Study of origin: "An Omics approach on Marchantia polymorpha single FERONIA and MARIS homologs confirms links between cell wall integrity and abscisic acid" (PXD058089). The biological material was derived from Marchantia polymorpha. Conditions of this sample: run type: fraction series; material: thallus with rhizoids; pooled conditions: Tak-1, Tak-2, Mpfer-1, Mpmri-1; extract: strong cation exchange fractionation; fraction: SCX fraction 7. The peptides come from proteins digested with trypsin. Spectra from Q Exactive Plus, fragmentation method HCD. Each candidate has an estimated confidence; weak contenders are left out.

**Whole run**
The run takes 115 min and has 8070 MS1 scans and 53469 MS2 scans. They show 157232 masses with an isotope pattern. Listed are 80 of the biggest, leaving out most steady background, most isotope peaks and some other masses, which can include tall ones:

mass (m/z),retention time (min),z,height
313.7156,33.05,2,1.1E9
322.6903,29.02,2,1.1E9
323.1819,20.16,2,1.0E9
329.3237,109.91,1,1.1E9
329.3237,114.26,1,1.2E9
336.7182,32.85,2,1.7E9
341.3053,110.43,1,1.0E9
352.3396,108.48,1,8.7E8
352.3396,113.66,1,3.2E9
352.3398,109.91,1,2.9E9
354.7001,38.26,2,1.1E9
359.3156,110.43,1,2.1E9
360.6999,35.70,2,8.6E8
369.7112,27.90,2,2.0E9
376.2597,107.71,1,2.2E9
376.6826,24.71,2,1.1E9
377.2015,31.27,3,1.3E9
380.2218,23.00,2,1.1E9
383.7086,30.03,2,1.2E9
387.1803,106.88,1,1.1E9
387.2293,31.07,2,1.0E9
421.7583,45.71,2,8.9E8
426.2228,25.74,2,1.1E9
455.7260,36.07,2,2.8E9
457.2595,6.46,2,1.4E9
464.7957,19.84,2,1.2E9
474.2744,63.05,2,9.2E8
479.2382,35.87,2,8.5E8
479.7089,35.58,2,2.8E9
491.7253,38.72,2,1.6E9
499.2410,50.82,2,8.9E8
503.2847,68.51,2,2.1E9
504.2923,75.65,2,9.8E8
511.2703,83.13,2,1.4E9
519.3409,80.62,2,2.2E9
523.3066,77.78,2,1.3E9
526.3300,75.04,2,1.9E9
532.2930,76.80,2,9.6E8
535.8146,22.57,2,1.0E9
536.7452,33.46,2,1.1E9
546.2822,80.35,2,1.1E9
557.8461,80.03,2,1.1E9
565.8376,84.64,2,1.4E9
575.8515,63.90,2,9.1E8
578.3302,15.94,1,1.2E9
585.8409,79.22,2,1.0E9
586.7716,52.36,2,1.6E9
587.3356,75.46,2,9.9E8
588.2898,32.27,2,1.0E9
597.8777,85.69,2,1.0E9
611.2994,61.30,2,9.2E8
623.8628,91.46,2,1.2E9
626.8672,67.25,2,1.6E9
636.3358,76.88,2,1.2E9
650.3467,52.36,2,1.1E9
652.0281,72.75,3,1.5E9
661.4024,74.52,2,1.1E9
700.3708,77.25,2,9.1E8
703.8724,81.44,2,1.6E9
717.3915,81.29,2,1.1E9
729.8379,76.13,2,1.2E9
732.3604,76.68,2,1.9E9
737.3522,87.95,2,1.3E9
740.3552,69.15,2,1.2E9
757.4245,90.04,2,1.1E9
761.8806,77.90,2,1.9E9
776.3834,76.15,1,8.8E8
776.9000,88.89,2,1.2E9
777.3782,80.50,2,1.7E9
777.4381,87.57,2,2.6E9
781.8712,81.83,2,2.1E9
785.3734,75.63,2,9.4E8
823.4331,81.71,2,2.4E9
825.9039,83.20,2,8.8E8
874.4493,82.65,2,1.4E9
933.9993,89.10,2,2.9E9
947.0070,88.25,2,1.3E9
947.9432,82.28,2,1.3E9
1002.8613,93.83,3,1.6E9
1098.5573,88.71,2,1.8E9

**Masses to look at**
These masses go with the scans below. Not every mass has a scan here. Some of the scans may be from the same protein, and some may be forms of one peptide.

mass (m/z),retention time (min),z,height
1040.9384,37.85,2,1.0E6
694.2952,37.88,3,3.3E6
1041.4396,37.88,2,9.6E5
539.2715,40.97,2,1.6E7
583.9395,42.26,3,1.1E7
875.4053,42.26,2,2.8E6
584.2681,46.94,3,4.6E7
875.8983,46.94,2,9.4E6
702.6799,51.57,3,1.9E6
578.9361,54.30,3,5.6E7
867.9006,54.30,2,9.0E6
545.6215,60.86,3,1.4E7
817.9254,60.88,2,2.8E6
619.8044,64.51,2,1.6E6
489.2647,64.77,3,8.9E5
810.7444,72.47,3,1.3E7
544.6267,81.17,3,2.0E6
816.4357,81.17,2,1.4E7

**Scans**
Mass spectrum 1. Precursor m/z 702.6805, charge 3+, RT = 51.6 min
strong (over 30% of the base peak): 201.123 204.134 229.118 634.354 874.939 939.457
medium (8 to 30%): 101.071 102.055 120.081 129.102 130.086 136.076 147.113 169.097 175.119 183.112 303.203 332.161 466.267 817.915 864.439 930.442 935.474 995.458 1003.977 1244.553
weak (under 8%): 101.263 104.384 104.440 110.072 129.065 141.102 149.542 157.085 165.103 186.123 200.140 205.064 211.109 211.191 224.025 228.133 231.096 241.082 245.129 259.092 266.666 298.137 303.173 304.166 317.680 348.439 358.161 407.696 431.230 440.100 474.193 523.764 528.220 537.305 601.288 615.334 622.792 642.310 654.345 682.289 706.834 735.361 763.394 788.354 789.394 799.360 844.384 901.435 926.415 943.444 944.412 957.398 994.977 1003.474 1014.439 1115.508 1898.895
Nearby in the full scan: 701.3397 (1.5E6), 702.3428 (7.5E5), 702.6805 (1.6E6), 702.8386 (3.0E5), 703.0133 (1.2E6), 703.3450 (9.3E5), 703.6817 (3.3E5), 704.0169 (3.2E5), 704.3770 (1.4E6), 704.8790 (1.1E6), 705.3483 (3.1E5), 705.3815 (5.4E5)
Call: VEENGNRPFQATEPAYVGK
Probability: 99%
Peak annotations:
Q immonium	101.07
E immonium	102.06
F immonium	120.08
y1-H2O	129.10
y1-NH3	130.09
Y immonium	136.08
int. PA-CO	141.10
y1	147.11
int. PA	169.10
y2-H2O	186.12
a2	201.12
y2	204.13
b2-H2O	211.11
b2	229.12
int. TE	231.10
int. EE-H2O	241.08
int. PF	245.13
int. EE	259.09
int. EPA	298.14
y3	303.20
y6^2	317.68
int. PAY	332.16
b3	358.16
int. PAYV	431.23
y4	466.27
y10-NH3^2	523.76
y5	537.31
y6	634.35
y12^2	654.35
y7	763.39
y14^2	789.39
b7	799.36
y15^2	817.92
y8	864.44
y16^2	874.94
y17-H2O^2	930.44
y9	935.47
y17^2	939.46
b17-NH3^2	943.44
y18-H2O^2	994.98
y18-NH3^2	995.46
y18^2	1003.98

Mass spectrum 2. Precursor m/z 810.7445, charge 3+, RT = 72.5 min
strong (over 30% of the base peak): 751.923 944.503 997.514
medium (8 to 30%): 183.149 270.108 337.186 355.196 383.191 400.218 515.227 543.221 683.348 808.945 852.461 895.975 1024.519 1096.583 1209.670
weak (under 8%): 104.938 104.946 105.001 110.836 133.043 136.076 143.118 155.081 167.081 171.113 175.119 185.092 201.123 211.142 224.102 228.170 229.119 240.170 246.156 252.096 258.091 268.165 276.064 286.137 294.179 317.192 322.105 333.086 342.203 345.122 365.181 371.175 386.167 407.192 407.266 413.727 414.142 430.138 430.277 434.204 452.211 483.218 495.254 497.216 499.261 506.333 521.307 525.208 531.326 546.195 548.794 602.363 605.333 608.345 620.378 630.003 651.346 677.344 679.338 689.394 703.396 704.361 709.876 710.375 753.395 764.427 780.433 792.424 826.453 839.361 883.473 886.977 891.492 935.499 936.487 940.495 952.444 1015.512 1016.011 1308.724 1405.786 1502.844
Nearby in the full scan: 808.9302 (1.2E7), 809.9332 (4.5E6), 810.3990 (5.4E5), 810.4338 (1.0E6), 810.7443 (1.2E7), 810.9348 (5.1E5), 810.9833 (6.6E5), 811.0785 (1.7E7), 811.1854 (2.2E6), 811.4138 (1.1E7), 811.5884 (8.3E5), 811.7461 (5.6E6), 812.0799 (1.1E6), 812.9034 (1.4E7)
Call: DGPIC[Carbamidomethyl]PSSGGPPVIVGGGHSATIAAR
Probability: 99%
Peak annotations:
C(cam) immonium	133.04
int. GP	155.08
int. PS-H2O	167.08
y1	175.12
int. PI-CO	183.15
int. PS	185.09
int. PI	211.14
y2	246.16
b3-H2O	252.10
int. C[Carbamidomethyl]P	258.09
int. GPI	268.17
b3	270.11
int. PPV	294.18
y3	317.19
int. C[Carbamidomethyl]PS	345.12
a4	355.20
b4-H2O	365.18
int. PIC[Carbamidomethyl]	371.18
b4	383.19
int. PSSGG	386.17
int. PPVI	407.27
y8^2	413.73
y4	430.28
int. PSSGGP	483.22
y11^2	499.26
int. PPVIV	506.33
a5	515.23
b5-H2O	525.21
y5	531.33
b5	543.22
y12^2	548.79
y6	602.36
y13^2	605.33
y7	689.39
y15^2	703.40
y16^2	751.92
y24^3	753.40
y17^2	780.43
y18^2	808.95
y8	826.45
y19^2	852.46
y9	883.47
y20-H2O^2	886.98
y20^2	895.98
y21-H2O^2	935.50
y10	940.50
y21^2	944.50
y11	997.51
y22-H2O^2	1015.51
y22-NH3^2	1016.01
y22^2	1024.52
y12	1096.58
y13	1209.67
y14	1308.72
y15	1405.79
y16	1502.84

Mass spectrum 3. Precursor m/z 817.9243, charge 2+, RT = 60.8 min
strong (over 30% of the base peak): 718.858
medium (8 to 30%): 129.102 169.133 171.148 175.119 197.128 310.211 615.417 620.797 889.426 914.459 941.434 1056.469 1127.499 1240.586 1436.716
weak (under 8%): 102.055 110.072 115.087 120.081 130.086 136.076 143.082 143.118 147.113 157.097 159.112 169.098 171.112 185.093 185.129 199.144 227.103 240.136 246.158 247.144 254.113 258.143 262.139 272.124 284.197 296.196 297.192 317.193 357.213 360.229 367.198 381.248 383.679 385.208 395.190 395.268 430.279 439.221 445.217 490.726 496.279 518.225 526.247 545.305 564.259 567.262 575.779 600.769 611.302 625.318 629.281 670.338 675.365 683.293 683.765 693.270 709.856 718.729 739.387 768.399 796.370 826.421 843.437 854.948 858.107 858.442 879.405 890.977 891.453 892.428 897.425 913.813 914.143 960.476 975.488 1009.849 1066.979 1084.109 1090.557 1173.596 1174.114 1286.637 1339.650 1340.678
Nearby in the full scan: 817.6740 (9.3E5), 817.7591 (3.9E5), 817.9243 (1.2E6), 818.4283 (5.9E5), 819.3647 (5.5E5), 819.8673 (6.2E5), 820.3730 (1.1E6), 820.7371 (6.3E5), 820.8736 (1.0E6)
Call: VVPVLADDSGHDLAAR
Probability: 90%
Peak annotations:
H immonium	110.07
int. AA-CO	115.09
int. AA	143.08
int. VP-CO	169.13
a2	171.15
y1	175.12
int. LA	185.13
int. VP	197.13
b2	199.14
y2	246.16
int. VLA	284.20
b3	296.20
int. PVL	310.21
y3	317.19
int. PVLA	381.25
b4	395.27
y4	430.28
int. PVLAD	496.28
y5	545.31
y11^2	564.26
int. PVLADD	611.30
y12^2	620.80
y13^2	670.34
y14-H2O^2	709.86
y14^2	718.86
y7	739.39
y15^2	768.40
y8	826.42
y9	941.43
y10	1056.47
b11	1090.56
y11	1127.50
y12	1240.59
y13	1339.65
y14	1436.72

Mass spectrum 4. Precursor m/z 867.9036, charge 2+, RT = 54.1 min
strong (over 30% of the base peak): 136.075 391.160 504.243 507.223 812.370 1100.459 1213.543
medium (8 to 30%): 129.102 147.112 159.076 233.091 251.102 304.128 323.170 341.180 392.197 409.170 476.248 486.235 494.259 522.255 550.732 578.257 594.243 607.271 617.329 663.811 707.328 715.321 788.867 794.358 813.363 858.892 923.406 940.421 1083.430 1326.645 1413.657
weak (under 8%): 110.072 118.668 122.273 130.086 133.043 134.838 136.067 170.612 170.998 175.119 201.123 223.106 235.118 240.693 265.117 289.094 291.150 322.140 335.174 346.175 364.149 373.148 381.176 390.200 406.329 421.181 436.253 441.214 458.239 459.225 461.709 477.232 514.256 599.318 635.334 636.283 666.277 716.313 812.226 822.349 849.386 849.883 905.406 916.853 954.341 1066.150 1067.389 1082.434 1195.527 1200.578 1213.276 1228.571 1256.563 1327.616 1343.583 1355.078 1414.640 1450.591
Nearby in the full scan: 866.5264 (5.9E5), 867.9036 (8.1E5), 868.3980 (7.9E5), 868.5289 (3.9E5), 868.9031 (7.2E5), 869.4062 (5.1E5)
Call: GTYSIIC[Carbamidomethyl]QPHAN[Deamidated]GGMK
Probability: 99%
Peak annotations:
H immonium	110.07
y1-H2O	129.10
y1-NH3	130.09
C(cam) immonium	133.04
Y immonium	136.08
y1	147.11
b2	159.08
int. SI	201.12
int. YS-CO	223.11
int. YS-H2O	233.09
int. PH	235.12
int. YS	251.10
int. TY	265.12
int. C[Carbamidomethyl]Q	289.09
b3-H2O	304.13
b3	322.14
y3	335.17
a4	381.18
b4-H2O	391.16
y4	392.20
b4	409.17
int. PHAN[Deamidated]	421.18
a5	494.26
b5-H2O	504.24
y5	507.22
b5	522.26
y10^2	550.73
y6	578.26
y11^2	607.27
b6-H2O	617.33
b6	635.33
y12^2	663.81
y13^2	707.33
y7	715.32
y14^2	788.87
y8	812.37
precursor-H2O^2	858.89
b8-H2O	905.41
y9-NH3	923.41
y9	940.42
y10-NH3	1083.43
y10	1100.46
a11	1200.58
y11	1213.54
b11	1228.57
y12	1326.65
b12	1343.58
y13	1413.66

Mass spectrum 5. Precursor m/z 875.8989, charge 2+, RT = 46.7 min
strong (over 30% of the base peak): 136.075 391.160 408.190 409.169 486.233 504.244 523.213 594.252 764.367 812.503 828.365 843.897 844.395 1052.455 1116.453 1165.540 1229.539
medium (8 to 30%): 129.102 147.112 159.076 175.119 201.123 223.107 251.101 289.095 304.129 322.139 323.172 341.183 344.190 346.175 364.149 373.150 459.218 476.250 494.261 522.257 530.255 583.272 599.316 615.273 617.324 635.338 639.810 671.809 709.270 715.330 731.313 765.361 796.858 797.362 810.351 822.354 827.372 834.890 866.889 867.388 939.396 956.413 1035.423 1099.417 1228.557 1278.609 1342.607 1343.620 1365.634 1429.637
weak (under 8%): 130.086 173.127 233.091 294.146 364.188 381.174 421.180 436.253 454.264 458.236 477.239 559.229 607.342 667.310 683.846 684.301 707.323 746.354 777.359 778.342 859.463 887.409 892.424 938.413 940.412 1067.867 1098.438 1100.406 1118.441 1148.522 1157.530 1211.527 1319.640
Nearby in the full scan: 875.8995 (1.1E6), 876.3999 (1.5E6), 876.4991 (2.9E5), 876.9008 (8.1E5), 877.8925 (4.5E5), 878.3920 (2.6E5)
Relative to scan 4, the neutral mass is about 15.99 Da heavier. Shared peaks include that scan's b2, b3, b4, b5, b6, b11 and y1. Shifted by that mass: scan 4's y4 to 408.19, y5 to 523.21, y6 to 594.25, y7 to 731.31, y8 to 828.37.
Call: GTYSIIC[Carbamidomethyl]QPHAN[Deamidated]GGM[Oxidation]K
Probability: 99%
Peak annotations:
y1-H2O	129.10
y1-NH3	130.09
Y immonium	136.08
y1	147.11
b2	159.08
int. SI-CO	173.13
int. SI	201.12
int. YS-CO	223.11
int. YS-H2O	233.09
int. YS	251.10
int. C[Carbamidomethyl]Q	289.10
y2	294.15
b3-H2O	304.13
b3	322.14
y4-CH4SO	344.19
int. YSI-H2O	346.18
int. YSI	364.19
a4	381.17
b4-H2O	391.16
y4	408.19
b4	409.17
int. PHAN[Deamidated]	421.18
y5-CH4SO	459.22
a5	494.26
b5-H2O	504.24
b5	522.26
y5	523.21
y6-CH4SO	530.26
y11-CH4SO^2	583.27
y6	594.25
a6	607.34
y11^2	615.27
b6-H2O	617.32
b6	635.34
y12-CH4SO^2	639.81
y7-CH4SO	667.31
y12^2	671.81
y13^2	715.33
y7	731.31
y8-CH4SO	764.37
b7-H2O	777.36
y14^2	796.86
y14^2+i	797.36
y8	828.37
precursor-CH4SO^2	843.90
precursor-CH4SO^2+i	844.40
precursor-H2O^2	866.89
precursor-NH3^2	867.39
y9-CH4SO	892.42
y9-NH3	939.40
y9	956.41
y10-CH4SO	1052.46
y10-NH3	1099.42
y10	1116.45
b10	1157.53
y11-CH4SO	1165.54
b11-NH3	1211.53
b11	1228.56
y11	1229.54
y12	1342.61
b12	1343.62
y13	1429.64

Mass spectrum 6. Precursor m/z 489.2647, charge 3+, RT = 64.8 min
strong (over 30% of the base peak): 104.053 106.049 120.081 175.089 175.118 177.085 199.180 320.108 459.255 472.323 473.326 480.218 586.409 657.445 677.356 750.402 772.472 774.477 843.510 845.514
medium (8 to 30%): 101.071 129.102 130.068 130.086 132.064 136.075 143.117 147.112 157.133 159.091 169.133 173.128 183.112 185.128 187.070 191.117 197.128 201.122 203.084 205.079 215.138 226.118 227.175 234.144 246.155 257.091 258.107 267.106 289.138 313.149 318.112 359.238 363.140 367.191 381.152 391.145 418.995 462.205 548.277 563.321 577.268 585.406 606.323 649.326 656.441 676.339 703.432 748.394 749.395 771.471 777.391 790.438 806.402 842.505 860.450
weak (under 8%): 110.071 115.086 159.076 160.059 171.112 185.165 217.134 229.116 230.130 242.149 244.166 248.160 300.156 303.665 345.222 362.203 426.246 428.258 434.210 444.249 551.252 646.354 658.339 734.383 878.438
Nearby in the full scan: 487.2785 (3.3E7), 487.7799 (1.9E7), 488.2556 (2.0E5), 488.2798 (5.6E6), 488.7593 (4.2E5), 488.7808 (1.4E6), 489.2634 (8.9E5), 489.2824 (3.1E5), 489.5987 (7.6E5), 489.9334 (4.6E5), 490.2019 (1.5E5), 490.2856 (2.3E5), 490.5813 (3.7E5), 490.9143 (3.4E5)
Call: EHNVPVLAFPQSK
Probability: 99%
Peak annotations:
Q immonium	101.07
H immonium	110.07
F immonium	120.08
y1-H2O	129.10
y1-NH3	130.09
y1	147.11
y4^2	230.13
y2	234.14
b2	267.11
b5^2	289.14
y5^2	303.67
int. PQS	313.15
y3	362.20
b3-H2O	363.14
b3	381.15
y4	459.26
b4-H2O	462.21
b4	480.22
b5	577.27
y5	606.32
b6-H2O	658.34
b6	676.34
y6	677.36
y7	790.44
b8	860.45

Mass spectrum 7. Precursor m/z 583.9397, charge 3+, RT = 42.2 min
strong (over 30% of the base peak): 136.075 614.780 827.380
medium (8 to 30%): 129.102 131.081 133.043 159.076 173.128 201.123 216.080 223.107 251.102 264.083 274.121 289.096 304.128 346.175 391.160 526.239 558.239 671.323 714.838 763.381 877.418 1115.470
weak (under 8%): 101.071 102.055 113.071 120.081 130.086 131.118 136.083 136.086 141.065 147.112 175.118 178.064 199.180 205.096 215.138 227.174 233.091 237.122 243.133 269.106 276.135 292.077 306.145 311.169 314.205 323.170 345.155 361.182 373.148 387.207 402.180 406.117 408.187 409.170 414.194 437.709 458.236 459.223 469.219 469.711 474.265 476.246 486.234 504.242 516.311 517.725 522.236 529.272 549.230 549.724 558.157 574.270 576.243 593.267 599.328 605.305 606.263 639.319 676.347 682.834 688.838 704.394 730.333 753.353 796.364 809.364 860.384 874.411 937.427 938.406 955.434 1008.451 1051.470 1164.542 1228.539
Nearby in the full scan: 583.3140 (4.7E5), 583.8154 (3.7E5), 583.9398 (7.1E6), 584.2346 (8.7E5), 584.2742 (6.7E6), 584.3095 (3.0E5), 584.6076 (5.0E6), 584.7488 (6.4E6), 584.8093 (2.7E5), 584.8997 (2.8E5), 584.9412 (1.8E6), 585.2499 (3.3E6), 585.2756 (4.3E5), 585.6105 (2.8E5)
Compared with scan 5, the neutral mass is about 0.99 Da lighter. Recurring here: that scan's b2, b4, y1 and y4. Moved by the same mass: that scan's y5 to 522.24, y6 to 593.27, y7 to 730.33, y8 to 827.38, y9 to 955.43.
Call: GTYSIIC[Carbamidomethyl]QPHANGGM[Oxidation]K
Probability: 99%
Peak annotations:
Q immonium	101.07
y1-H2O	129.10
y1-NH3	130.09
a2	131.08
C(cam) immonium	133.04
Y immonium	136.08
b2-H2O	141.07
y1	147.11
b2	159.08
int. SI-CO	173.13
int. II-CO	199.18
int. SI	201.12
int. YS-CO	223.11
int. II	227.17
int. YS-H2O	233.09
int. YS	251.10
int. IC[Carbamidomethyl]	274.12
y2-H2O	276.14
int. C[Carbamidomethyl]Q	289.10
b3-H2O	304.13
int. SII	314.21
int. IIC[Carbamidomethyl]	387.21
b4-H2O	391.16
int. IC[Carbamidomethyl]Q	402.18
y4	408.19
b4	409.17
y8^2	414.19
y5-CH4SO	458.24
y9-NH3^2	469.71
b5-H2O	504.24
y5	522.24
y10-CH4SO^2	526.24
y6-CH4SO	529.27
y10-NH3^2	549.72
y10^2	558.24
y6-NH3	576.24
y6	593.27
y11-NH3^2	606.26
y11^2	614.78
y12-CH4SO^2	639.32
y12^2	671.32
y13-CH4SO^2	682.83
y13^2	714.84
y7	730.33
y8-CH4SO	763.38
y14^2	796.36
y8	827.38
y9-NH3	938.41
y9	955.43
y10-CH4SO	1051.47
y10	1115.47
Probable co-eluting peptide: C[Carbamidomethyl]MNSAMLGER [z=2] - y1 175.12, b2 292.08, y3 361.18, b3 406.12, y4 474.27, y5 605.31, y6 676.35, y8 877.42, y9 1008.45

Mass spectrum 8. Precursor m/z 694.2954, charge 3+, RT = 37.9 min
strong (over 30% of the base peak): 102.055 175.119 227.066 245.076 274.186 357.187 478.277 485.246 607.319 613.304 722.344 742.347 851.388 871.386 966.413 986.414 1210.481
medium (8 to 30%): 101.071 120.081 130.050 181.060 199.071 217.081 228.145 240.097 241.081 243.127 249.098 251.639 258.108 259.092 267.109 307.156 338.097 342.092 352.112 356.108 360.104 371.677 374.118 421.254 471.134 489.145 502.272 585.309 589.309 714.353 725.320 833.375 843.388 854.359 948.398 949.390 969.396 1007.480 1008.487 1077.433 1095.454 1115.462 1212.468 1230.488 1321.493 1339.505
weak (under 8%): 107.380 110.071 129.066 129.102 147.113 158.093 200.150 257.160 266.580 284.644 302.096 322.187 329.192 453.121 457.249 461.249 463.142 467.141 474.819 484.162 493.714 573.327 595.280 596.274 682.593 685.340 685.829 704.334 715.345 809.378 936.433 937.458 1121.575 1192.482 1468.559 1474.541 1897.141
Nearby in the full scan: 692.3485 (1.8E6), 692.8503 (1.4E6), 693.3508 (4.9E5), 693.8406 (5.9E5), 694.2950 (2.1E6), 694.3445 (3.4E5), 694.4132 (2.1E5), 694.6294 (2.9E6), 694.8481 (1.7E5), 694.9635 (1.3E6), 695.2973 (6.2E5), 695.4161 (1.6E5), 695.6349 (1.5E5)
Call: RAEQQEEDEDEDEGFVR
Probability: 99%
Peak annotations:
Q immonium	101.07
E immonium	102.06
F immonium	120.08
y1-NH3	158.09
y1	175.12
a2	200.15
int. ED-CO	217.08
int. ED-H2O	227.07
b2	228.15
int. EQ-H2O	240.10
int. EE-H2O	241.08
b4^2	243.13
int. ED	245.08
y2-NH3	257.16
int. EQ	258.11
int. EE	259.09
y2	274.19
int. DEG	302.10
b5^2	307.16
a3	329.19
int. DED-H2O	342.09
int. EED-H2O	356.11
b3	357.19
int. DED	360.10
b6^2	371.68
int. EED	374.12
y3	421.25
a4	457.25
y4-NH3	461.25
y4	478.28
b4	485.25
int. EDED	489.15
b8^2	493.71
a5	585.31
y5-H2O	589.31
b5-NH3	596.27
y5	607.32
b5	613.30
y6-H2O	704.33
a6	714.35
y6	722.34
b6-NH3	725.32
b6	742.35
y7-H2O	833.38
y7	851.39
b7-NH3	854.36
b7	871.39
y8-H2O	948.40
y8-NH3	949.39
y8	966.41
b8-NH3	969.40
b8	986.41
y9	1095.45
b9	1115.46
y10-H2O	1192.48
y10	1210.48
b10-H2O	1212.47
b10	1230.49
y12	1468.56
b12	1474.54

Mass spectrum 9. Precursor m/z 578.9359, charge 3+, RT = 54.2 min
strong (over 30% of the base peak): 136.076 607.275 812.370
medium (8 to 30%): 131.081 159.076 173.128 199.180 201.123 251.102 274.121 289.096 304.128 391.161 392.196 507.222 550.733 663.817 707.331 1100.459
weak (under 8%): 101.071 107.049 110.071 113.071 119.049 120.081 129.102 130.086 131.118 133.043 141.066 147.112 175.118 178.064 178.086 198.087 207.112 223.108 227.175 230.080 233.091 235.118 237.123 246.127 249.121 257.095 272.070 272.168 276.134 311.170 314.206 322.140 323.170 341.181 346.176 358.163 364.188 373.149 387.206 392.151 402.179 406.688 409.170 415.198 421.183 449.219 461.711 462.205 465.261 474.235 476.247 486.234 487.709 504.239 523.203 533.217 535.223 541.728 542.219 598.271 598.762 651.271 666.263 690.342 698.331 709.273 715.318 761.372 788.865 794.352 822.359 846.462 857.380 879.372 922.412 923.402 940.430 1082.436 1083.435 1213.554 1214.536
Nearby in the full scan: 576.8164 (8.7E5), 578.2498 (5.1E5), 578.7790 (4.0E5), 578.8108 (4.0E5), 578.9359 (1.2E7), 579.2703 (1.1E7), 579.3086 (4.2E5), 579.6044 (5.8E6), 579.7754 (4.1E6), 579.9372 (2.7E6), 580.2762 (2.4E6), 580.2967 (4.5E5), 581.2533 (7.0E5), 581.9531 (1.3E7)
Same neutral mass as scan 4, at another charge and at about the same time. The peaks in common include that scan's y8, y9, y10, y10^2, y11^2, y12^2, y13^2 and y14^2.
Call: GTYSIIC[Carbamidomethyl]QPHAN[Deamidated]GGMK
Probability: 99%
Peak annotations:
Q immonium	101.07
H immonium	110.07
y1-H2O	129.10
y1-NH3	130.09
a2	131.08
C(cam) immonium	133.04
Y immonium	136.08
b2-H2O	141.07
y1	147.11
b2	159.08
int. SI-CO	173.13
int. II-CO	199.18
int. SI	201.12
int. YS-CO	223.11
int. II	227.18
int. YS-H2O	233.09
int. PH	235.12
int. IC[Carbamidomethyl]-CO	246.13
int. YS	251.10
int. IC[Carbamidomethyl]	274.12
int. C[Carbamidomethyl]Q	289.10
b3-H2O	304.13
int. SII	314.21
b3	322.14
int. YSI-H2O	346.18
y7^2	358.16
int. YSI	364.19
int. IIC[Carbamidomethyl]	387.21
b4-H2O	391.16
y4	392.20
int. IC[Carbamidomethyl]Q	402.18
y8^2	406.69
b4	409.17
int. PHAN[Deamidated]	421.18
y9-NH3^2	462.21
int. SIIC[Carbamidomethyl]	474.24
b5-H2O	504.24
y5	507.22
int. PHAN[Deamidated]GG	535.22
y10-NH3^2	542.22
y10^2	550.73
y11-NH3^2	598.76
y11^2	607.28
y12^2	663.82
y13-H2O^2	698.33
y13^2	707.33
y7	715.32
y14^2	788.87
y8	812.37
y9-NH3	923.40
y9	940.43
y10-NH3	1083.44
y10	1100.46

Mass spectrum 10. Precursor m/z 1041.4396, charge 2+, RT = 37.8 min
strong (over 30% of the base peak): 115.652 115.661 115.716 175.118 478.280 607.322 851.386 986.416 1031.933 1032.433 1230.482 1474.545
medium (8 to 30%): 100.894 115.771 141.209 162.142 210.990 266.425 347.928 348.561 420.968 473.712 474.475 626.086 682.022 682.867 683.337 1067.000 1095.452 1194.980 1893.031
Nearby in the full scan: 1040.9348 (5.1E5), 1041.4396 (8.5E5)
Call: RAEQQEEDEDEDEGFVR with an M+1 precursor
Probability: 90%
Peak annotations:
y1	175.12
y4	478.28
y5	607.32
y7	851.39
b8	986.42
precursor-H2O^2	1031.93
precursor-NH3^2	1032.43
y9	1095.45
b10	1230.48
b12	1474.55

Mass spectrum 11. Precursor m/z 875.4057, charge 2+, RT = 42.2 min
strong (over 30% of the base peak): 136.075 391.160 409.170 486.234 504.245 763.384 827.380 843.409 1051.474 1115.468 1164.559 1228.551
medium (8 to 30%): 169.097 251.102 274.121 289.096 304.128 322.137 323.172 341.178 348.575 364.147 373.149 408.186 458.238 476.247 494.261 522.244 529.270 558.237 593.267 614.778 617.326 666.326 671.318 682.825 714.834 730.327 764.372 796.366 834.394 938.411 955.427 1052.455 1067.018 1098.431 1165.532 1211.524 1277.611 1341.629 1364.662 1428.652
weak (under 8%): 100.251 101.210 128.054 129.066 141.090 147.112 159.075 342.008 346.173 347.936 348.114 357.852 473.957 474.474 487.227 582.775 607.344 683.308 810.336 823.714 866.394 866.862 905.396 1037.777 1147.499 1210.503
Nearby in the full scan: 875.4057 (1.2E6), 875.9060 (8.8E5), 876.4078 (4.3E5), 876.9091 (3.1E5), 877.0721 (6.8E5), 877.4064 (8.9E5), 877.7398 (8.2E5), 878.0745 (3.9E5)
Same neutral mass as scan 7, at another charge and at about the same time. The peaks in common include that scan's y8, y9, y10, y10^2, y11^2, y12^2, y13^2 and y14^2.
Call: GTYSIIC[Carbamidomethyl]QPHANGGM[Oxidation]K
Probability: 99%
Peak annotations:
Y immonium	136.08
y1	147.11
b2	159.08
int. YS	251.10
int. IC[Carbamidomethyl]	274.12
int. C[Carbamidomethyl]Q	289.10
b3-H2O	304.13
b3	322.14
b4-H2O	391.16
y4	408.19
b4	409.17
a5	494.26
b5-H2O	504.25
b5	522.24
y6-CH4SO	529.27
y10^2	558.24
y11-CH4SO^2	582.78
y6	593.27
y11^2	614.78
b6-H2O	617.33
y7-CH4SO	666.33
y12^2	671.32
y13^2	714.83
y7	730.33
y8-CH4SO	763.38
y14-CH4SO^2	764.37
y14^2	796.37
y8	827.38
precursor-H2O^2	866.39
y9-NH3	938.41
y9	955.43
y10-CH4SO	1051.47
y10-NH3	1098.43
y10	1115.47
y11-NH3	1211.52
y11	1228.55
y12	1341.63
y13-CH4SO	1364.66
y13	1428.65

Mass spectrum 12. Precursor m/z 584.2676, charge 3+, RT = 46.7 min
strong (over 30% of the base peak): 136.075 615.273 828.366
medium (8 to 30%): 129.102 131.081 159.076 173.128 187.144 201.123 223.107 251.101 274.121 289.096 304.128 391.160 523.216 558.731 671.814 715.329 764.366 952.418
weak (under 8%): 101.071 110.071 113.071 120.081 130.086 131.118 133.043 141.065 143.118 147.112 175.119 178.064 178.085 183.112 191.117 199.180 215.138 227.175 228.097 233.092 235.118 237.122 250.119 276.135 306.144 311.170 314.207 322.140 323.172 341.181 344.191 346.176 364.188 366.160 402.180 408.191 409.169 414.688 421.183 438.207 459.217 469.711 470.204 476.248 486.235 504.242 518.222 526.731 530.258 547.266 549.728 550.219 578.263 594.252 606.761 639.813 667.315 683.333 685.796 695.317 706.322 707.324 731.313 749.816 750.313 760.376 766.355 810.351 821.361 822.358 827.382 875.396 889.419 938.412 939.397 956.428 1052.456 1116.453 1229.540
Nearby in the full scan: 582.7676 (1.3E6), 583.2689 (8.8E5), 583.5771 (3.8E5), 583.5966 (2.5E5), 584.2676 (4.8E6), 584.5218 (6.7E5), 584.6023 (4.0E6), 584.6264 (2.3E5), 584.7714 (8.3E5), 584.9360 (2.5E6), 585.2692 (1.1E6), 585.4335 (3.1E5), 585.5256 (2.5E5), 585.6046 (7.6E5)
The same neutral mass as scan 5, at another charge and at about the same time. The peaks in common include scan 5's y7, y8, y9, y10, y11, y11^2, y12^2 and y13^2.
Call: GTYSIIC[Carbamidomethyl]QPHAN[Deamidated]GGM[Oxidation]K
Probability: 99%
Peak annotations:
Q immonium	101.07
H immonium	110.07
y1-H2O	129.10
y1-NH3	130.09
a2	131.08
C(cam) immonium	133.04
Y immonium	136.08
b2-H2O	141.07
y1	147.11
b2	159.08
int. SI-CO	173.13
int. SI-H2O	183.11
int. II-CO	199.18
int. SI	201.12
int. YS-CO	223.11
int. II	227.18
int. YS-H2O	233.09
int. PH	235.12
int. YS	251.10
int. IC[Carbamidomethyl]	274.12
y2-H2O	276.14
int. C[Carbamidomethyl]Q	289.10
b3-H2O	304.13
int. SII	314.21
b3	322.14
y4-CH4SO	344.19
int. YSI-H2O	346.18
int. YSI	364.19
y7^2	366.16
b4-H2O	391.16
int. IC[Carbamidomethyl]Q	402.18
y4	408.19
b4	409.17
y8^2	414.69
int. PHAN[Deamidated]	421.18
y5-CH4SO	459.22
y9-NH3^2	470.20
b5-H2O	504.24
y5	523.22
y10-CH4SO^2	526.73
y6-CH4SO	530.26
y10-NH3^2	550.22
y10^2	558.73
precursor-H2O^3	578.26
y6	594.25
y11-NH3^2	606.76
y11^2	615.27
y12-CH4SO^2	639.81
y7-CH4SO	667.32
y12^2	671.81
y13-CH4SO^2	683.33
y13-H2O^2	706.32
y13^2	715.33
y7	731.31
y8-CH4SO	764.37
y8	828.37
y9-NH3	939.40
y9	956.43
y10-CH4SO	1052.46
y10	1116.45
y11	1229.54

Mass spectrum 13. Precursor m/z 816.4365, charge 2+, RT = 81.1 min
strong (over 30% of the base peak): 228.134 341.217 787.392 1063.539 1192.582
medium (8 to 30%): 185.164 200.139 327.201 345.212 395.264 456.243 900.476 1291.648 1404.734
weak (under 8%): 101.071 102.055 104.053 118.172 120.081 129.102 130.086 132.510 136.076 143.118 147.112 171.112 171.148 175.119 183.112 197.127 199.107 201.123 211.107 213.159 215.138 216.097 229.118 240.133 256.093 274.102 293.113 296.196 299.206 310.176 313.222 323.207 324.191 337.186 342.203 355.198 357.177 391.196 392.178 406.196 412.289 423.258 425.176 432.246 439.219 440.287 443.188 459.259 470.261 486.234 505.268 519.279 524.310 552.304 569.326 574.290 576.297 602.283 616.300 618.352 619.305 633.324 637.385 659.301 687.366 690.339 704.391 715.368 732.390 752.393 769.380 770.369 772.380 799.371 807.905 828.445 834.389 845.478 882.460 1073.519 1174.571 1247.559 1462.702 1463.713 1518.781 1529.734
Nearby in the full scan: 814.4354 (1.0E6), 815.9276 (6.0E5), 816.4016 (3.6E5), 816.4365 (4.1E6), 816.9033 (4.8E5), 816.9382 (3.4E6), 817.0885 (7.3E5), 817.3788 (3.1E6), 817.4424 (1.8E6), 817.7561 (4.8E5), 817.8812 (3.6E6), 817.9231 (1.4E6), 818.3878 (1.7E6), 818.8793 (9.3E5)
Call: INLVEYLPNGSSPTK
Probability: 99%
Peak annotations:
E immonium	102.06
y1-H2O	129.10
y1-NH3	130.09
Y immonium	136.08
y1	147.11
int. PT-CO	171.11
int. LV-CO	185.16
int. PT	199.11
a2	200.14
int. VE-CO	201.12
b2-NH3	211.11
int. LV	213.16
b2	228.13
int. VE	229.12
int. EY	293.11
a3	313.22
b3-H2O	323.21
b3-NH3	324.19
y3-H2O	327.20
b3	341.22
int. LVE	342.20
y3	345.21
int. VEY	392.18
int. EYL	406.20
a4	412.29
b4-NH3	423.26
y4	432.25
b4	440.29
int. PNGSS	443.19
int. NLVE	456.24
int. LVEY	505.27
y5	519.28
b5-NH3	552.30
b5	569.33
y6	576.30
y7	690.34
a6	704.39
b6-NH3	715.37
b6	732.39
y8-H2O	769.38
y8-NH3	770.37
y8	787.39
b7-NH3	828.45
b7	845.48
y9-H2O	882.46
y9	900.48
y10	1063.54
y11-H2O	1174.57
y11	1192.58
y12	1291.65
y13	1404.73
y14	1518.78

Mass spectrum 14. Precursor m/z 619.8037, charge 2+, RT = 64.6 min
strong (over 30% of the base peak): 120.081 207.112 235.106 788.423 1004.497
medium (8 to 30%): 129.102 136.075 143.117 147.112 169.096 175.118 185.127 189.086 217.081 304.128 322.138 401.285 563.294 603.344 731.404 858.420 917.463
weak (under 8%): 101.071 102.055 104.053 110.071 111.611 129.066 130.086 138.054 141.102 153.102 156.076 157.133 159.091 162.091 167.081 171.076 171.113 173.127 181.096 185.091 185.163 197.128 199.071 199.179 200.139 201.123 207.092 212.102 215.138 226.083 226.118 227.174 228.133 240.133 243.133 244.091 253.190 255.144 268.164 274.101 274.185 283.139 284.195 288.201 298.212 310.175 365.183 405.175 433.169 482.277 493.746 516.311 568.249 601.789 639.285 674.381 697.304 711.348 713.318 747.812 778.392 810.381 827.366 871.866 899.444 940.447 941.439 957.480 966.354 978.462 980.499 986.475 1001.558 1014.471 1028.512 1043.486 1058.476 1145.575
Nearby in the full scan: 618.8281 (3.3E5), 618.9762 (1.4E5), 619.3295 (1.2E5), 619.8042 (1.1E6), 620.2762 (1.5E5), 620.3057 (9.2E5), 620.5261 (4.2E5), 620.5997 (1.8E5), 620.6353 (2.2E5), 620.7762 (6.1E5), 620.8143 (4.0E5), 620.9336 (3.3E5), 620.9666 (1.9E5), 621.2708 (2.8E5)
Call: SFSEGGASDLLR
Probability: 99%
Peak annotations:
int. GA-CO	101.07
E immonium	102.06
F immonium	120.08
int. GA	129.07
y1	175.12
int. SE-CO	189.09
int. SE-H2O	199.07
int. LL-CO	199.18
a2	207.11
int. SE	217.08
int. EGG-H2O	226.08
int. LL	227.17
b2	235.11
int. EGG	244.09
int. SEG	274.10
y2	288.20
b3-H2O	304.13
b3	322.14
y3	401.29
b4-H2O	433.17
y10-H2O^2	493.75
y4	516.31
y5	603.34
y6	674.38
y7	731.40
y8	788.42
y9	917.46
y10	1004.50

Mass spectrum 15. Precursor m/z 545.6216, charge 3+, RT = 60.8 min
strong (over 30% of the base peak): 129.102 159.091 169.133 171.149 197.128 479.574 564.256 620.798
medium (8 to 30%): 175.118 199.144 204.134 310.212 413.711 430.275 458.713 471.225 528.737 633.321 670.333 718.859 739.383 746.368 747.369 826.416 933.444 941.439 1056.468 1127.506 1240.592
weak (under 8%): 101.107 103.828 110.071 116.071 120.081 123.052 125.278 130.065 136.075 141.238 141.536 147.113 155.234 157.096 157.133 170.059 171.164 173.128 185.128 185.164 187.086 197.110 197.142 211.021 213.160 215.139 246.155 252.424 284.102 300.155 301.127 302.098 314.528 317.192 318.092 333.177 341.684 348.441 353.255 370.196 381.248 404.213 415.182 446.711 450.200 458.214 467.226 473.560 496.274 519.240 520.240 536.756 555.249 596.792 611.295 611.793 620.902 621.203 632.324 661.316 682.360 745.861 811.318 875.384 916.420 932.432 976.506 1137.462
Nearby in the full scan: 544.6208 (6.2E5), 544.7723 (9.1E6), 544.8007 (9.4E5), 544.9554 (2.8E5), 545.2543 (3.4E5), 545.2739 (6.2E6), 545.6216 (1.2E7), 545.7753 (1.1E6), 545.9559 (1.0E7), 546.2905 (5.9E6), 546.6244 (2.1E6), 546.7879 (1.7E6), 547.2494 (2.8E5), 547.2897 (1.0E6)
Same neutral mass as scan 3, in a different charge state and at about the same time. Shared peaks include that scan's y9, y10, y11, y11^2, y12, y12^2, y13^2 and y14^2.
Call: VVPVLADDSGHDLAAR
Probability: 99%
Peak annotations:
H immonium	110.07
int. LA-CO	157.13
int. VP-CO	169.13
a2	171.15
y1	175.12
int. LA	185.13
int. VL-CO	185.16
int. VP	197.13
b2	199.14
int. VL	213.16
y2	246.16
int. LAD	300.16
int. ADD	302.10
int. PVL	310.21
y3	317.19
int. DDS	318.09
y6^2	341.68
y7^2	370.20
int. PVLA	381.25
y8^2	413.71
int. LADD	415.18
y4	430.28
y9^2	471.23
y14^3	479.57
int. PVLAD	496.27
y10^2	528.74
y11-H2O^2	555.25
y11^2	564.26
y12-H2O^2	611.79
y12^2	620.80
y13^2	670.33
y6	682.36
y14^2	718.86
y7	739.38
y8	826.42
y9	941.44
y10	1056.47
y11	1127.51
y12	1240.59
Probable co-eluting peptide: GVWNLDAEGK [z=2] - y1 147.11, b2 157.10, y2 204.13, y3 333.18, y4 404.21, y5 519.24, y6 632.32, y7 746.37

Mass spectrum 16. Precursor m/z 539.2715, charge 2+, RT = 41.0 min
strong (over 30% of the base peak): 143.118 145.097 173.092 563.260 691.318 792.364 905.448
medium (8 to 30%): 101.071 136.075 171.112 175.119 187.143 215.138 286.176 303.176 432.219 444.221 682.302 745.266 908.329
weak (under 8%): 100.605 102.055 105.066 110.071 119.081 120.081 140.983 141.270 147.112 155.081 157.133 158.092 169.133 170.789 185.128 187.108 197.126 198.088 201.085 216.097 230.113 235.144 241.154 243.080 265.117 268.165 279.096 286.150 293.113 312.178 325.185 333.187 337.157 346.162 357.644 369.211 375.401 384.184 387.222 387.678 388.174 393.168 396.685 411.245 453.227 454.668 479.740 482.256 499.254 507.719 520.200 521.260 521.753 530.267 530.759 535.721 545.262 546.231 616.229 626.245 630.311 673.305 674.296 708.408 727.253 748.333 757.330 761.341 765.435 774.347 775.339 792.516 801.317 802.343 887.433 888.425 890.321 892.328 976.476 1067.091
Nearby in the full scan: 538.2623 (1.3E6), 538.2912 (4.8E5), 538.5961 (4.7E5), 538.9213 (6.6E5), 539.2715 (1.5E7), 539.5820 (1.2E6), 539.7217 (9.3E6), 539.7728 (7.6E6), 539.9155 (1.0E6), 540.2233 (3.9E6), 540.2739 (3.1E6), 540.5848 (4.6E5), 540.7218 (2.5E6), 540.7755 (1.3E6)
Call: TALTQMEGAR
Probability: 99%
Peak annotations:
Q immonium	101.07
E immonium	102.06
a2	145.10
b2-H2O	155.08
int. AL-CO	157.13
y1-NH3	158.09
b2	173.09
y1	175.12
int. AL	185.13
int. LT-CO	187.14
int. LT-H2O	197.13
int. LT	215.14
int. TQ	230.11
b3-H2O	268.17
y3-NH3	286.15
b3	286.18
y3	303.18
y6-H2O^2	337.16
y6^2	346.16
b4-H2O	369.21
b4	387.22
y7-H2O^2	387.68
y7-NH3^2	388.17
y7^2	396.69
y4	432.22
y8-H2O^2	444.22
y8^2	453.23
y9-H2O^2	479.74
precursor-H2O^2	530.27
precursor-NH3^2	530.76
y5-NH3	546.23
y5	563.26
y6-H2O	673.31
y6-NH3	674.30
y6	691.32
y7-H2O	774.35
y7-NH3	775.34
y7	792.36
y8-H2O	887.43
y8-NH3	888.43
y8	905.45

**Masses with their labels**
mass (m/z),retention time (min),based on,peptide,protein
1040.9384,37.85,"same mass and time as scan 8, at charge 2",RAEQQEEDEDEDEGFVR,phosphoribosylglycinamide formyltransferase 1 (A0AAF6BJP6)
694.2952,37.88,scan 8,RAEQQEEDEDEDEGFVR,phosphoribosylglycinamide formyltransferase 1 (A0AAF6BJP6)
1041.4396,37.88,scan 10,RAEQQEEDEDEDEGFVR with an M+1 precursor,phosphoribosylglycinamide formyltransferase 1 (A0AAF6BJP6)
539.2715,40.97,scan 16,TALTQMEGAR,AB hydrolase-1 domain-containing protein (A0A176VLS5)
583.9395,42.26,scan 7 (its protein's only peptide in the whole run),GTYSIIC[Carbamidomethyl]QPHANGGM[Oxidation]K,Plastocyanin (A0A176VHA0) (rests on one peptide)
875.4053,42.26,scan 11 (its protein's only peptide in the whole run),GTYSIIC[Carbamidomethyl]QPHANGGM[Oxidation]K,Plastocyanin (A0A176VHA0) (rests on one peptide)
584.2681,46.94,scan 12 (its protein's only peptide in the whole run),GTYSIIC[Carbamidomethyl]QPHAN[Deamidated]GGM[Oxidation]K,Plastocyanin (A0A176VHA0) (rests on one peptide)
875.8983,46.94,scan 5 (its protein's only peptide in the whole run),GTYSIIC[Carbamidomethyl]QPHAN[Deamidated]GGM[Oxidation]K,Plastocyanin (A0A176VHA0) (rests on one peptide)
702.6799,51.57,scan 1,VEENGNRPFQATEPAYVGK,polynucleotide adenylyltransferase (A0A176WMA2)
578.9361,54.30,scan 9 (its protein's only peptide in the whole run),GTYSIIC[Carbamidomethyl]QPHAN[Deamidated]GGMK,Plastocyanin (A0A176VHA0) (rests on one peptide)
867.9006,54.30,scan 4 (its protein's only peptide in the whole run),GTYSIIC[Carbamidomethyl]QPHAN[Deamidated]GGMK,Plastocyanin (A0A176VHA0) (rests on one peptide)
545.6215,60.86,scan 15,VVPVLADDSGHDLAAR,phosphoribosylglycinamide formyltransferase 1 (A0AAF6BJP6)
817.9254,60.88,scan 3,VVPVLADDSGHDLAAR,phosphoribosylglycinamide formyltransferase 1 (A0AAF6BJP6)
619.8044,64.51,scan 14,SFSEGGASDLLR,polynucleotide adenylyltransferase (A0A176WMA2)
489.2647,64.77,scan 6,EHNVPVLAFPQSK,phosphoribosylglycinamide formyltransferase 1 (A0AAF6BJP6)
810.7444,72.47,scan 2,DGPIC[Carbamidomethyl]PSSGGPPVIVGGGHSATIAAR,AB hydrolase-1 domain-containing protein (A0A176VLS5)
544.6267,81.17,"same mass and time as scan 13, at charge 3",INLVEYLPNGSSPTK,AB hydrolase-1 domain-containing protein (A0A176VLS5)
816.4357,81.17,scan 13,INLVEYLPNGSSPTK,AB hydrolase-1 domain-containing protein (A0A176VLS5)

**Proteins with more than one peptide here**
- Scans 1 and 14: 2 peptides of polynucleotide adenylyltransferase (AXG93_2852s1210, A0A176WMA2). These scans cover residues 690-701 and 870-888 of its 920 residues.
- Scans 2, 13 and 16: 3 peptides of AB hydrolase-1 domain-containing protein (AXG93_3988s1140, A0A176VLS5). These scans cover residues 111-125, 194-219 and 307-316 of its 406 residues.
- Scans 3, 6, 8, 10 and 15: 3 peptides of phosphoribosylglycinamide formyltransferase 1 (Mp_5g18320, A0AAF6BJP6). These scans cover residues 113-129, 177-189 and 288-303 of its 345 residues.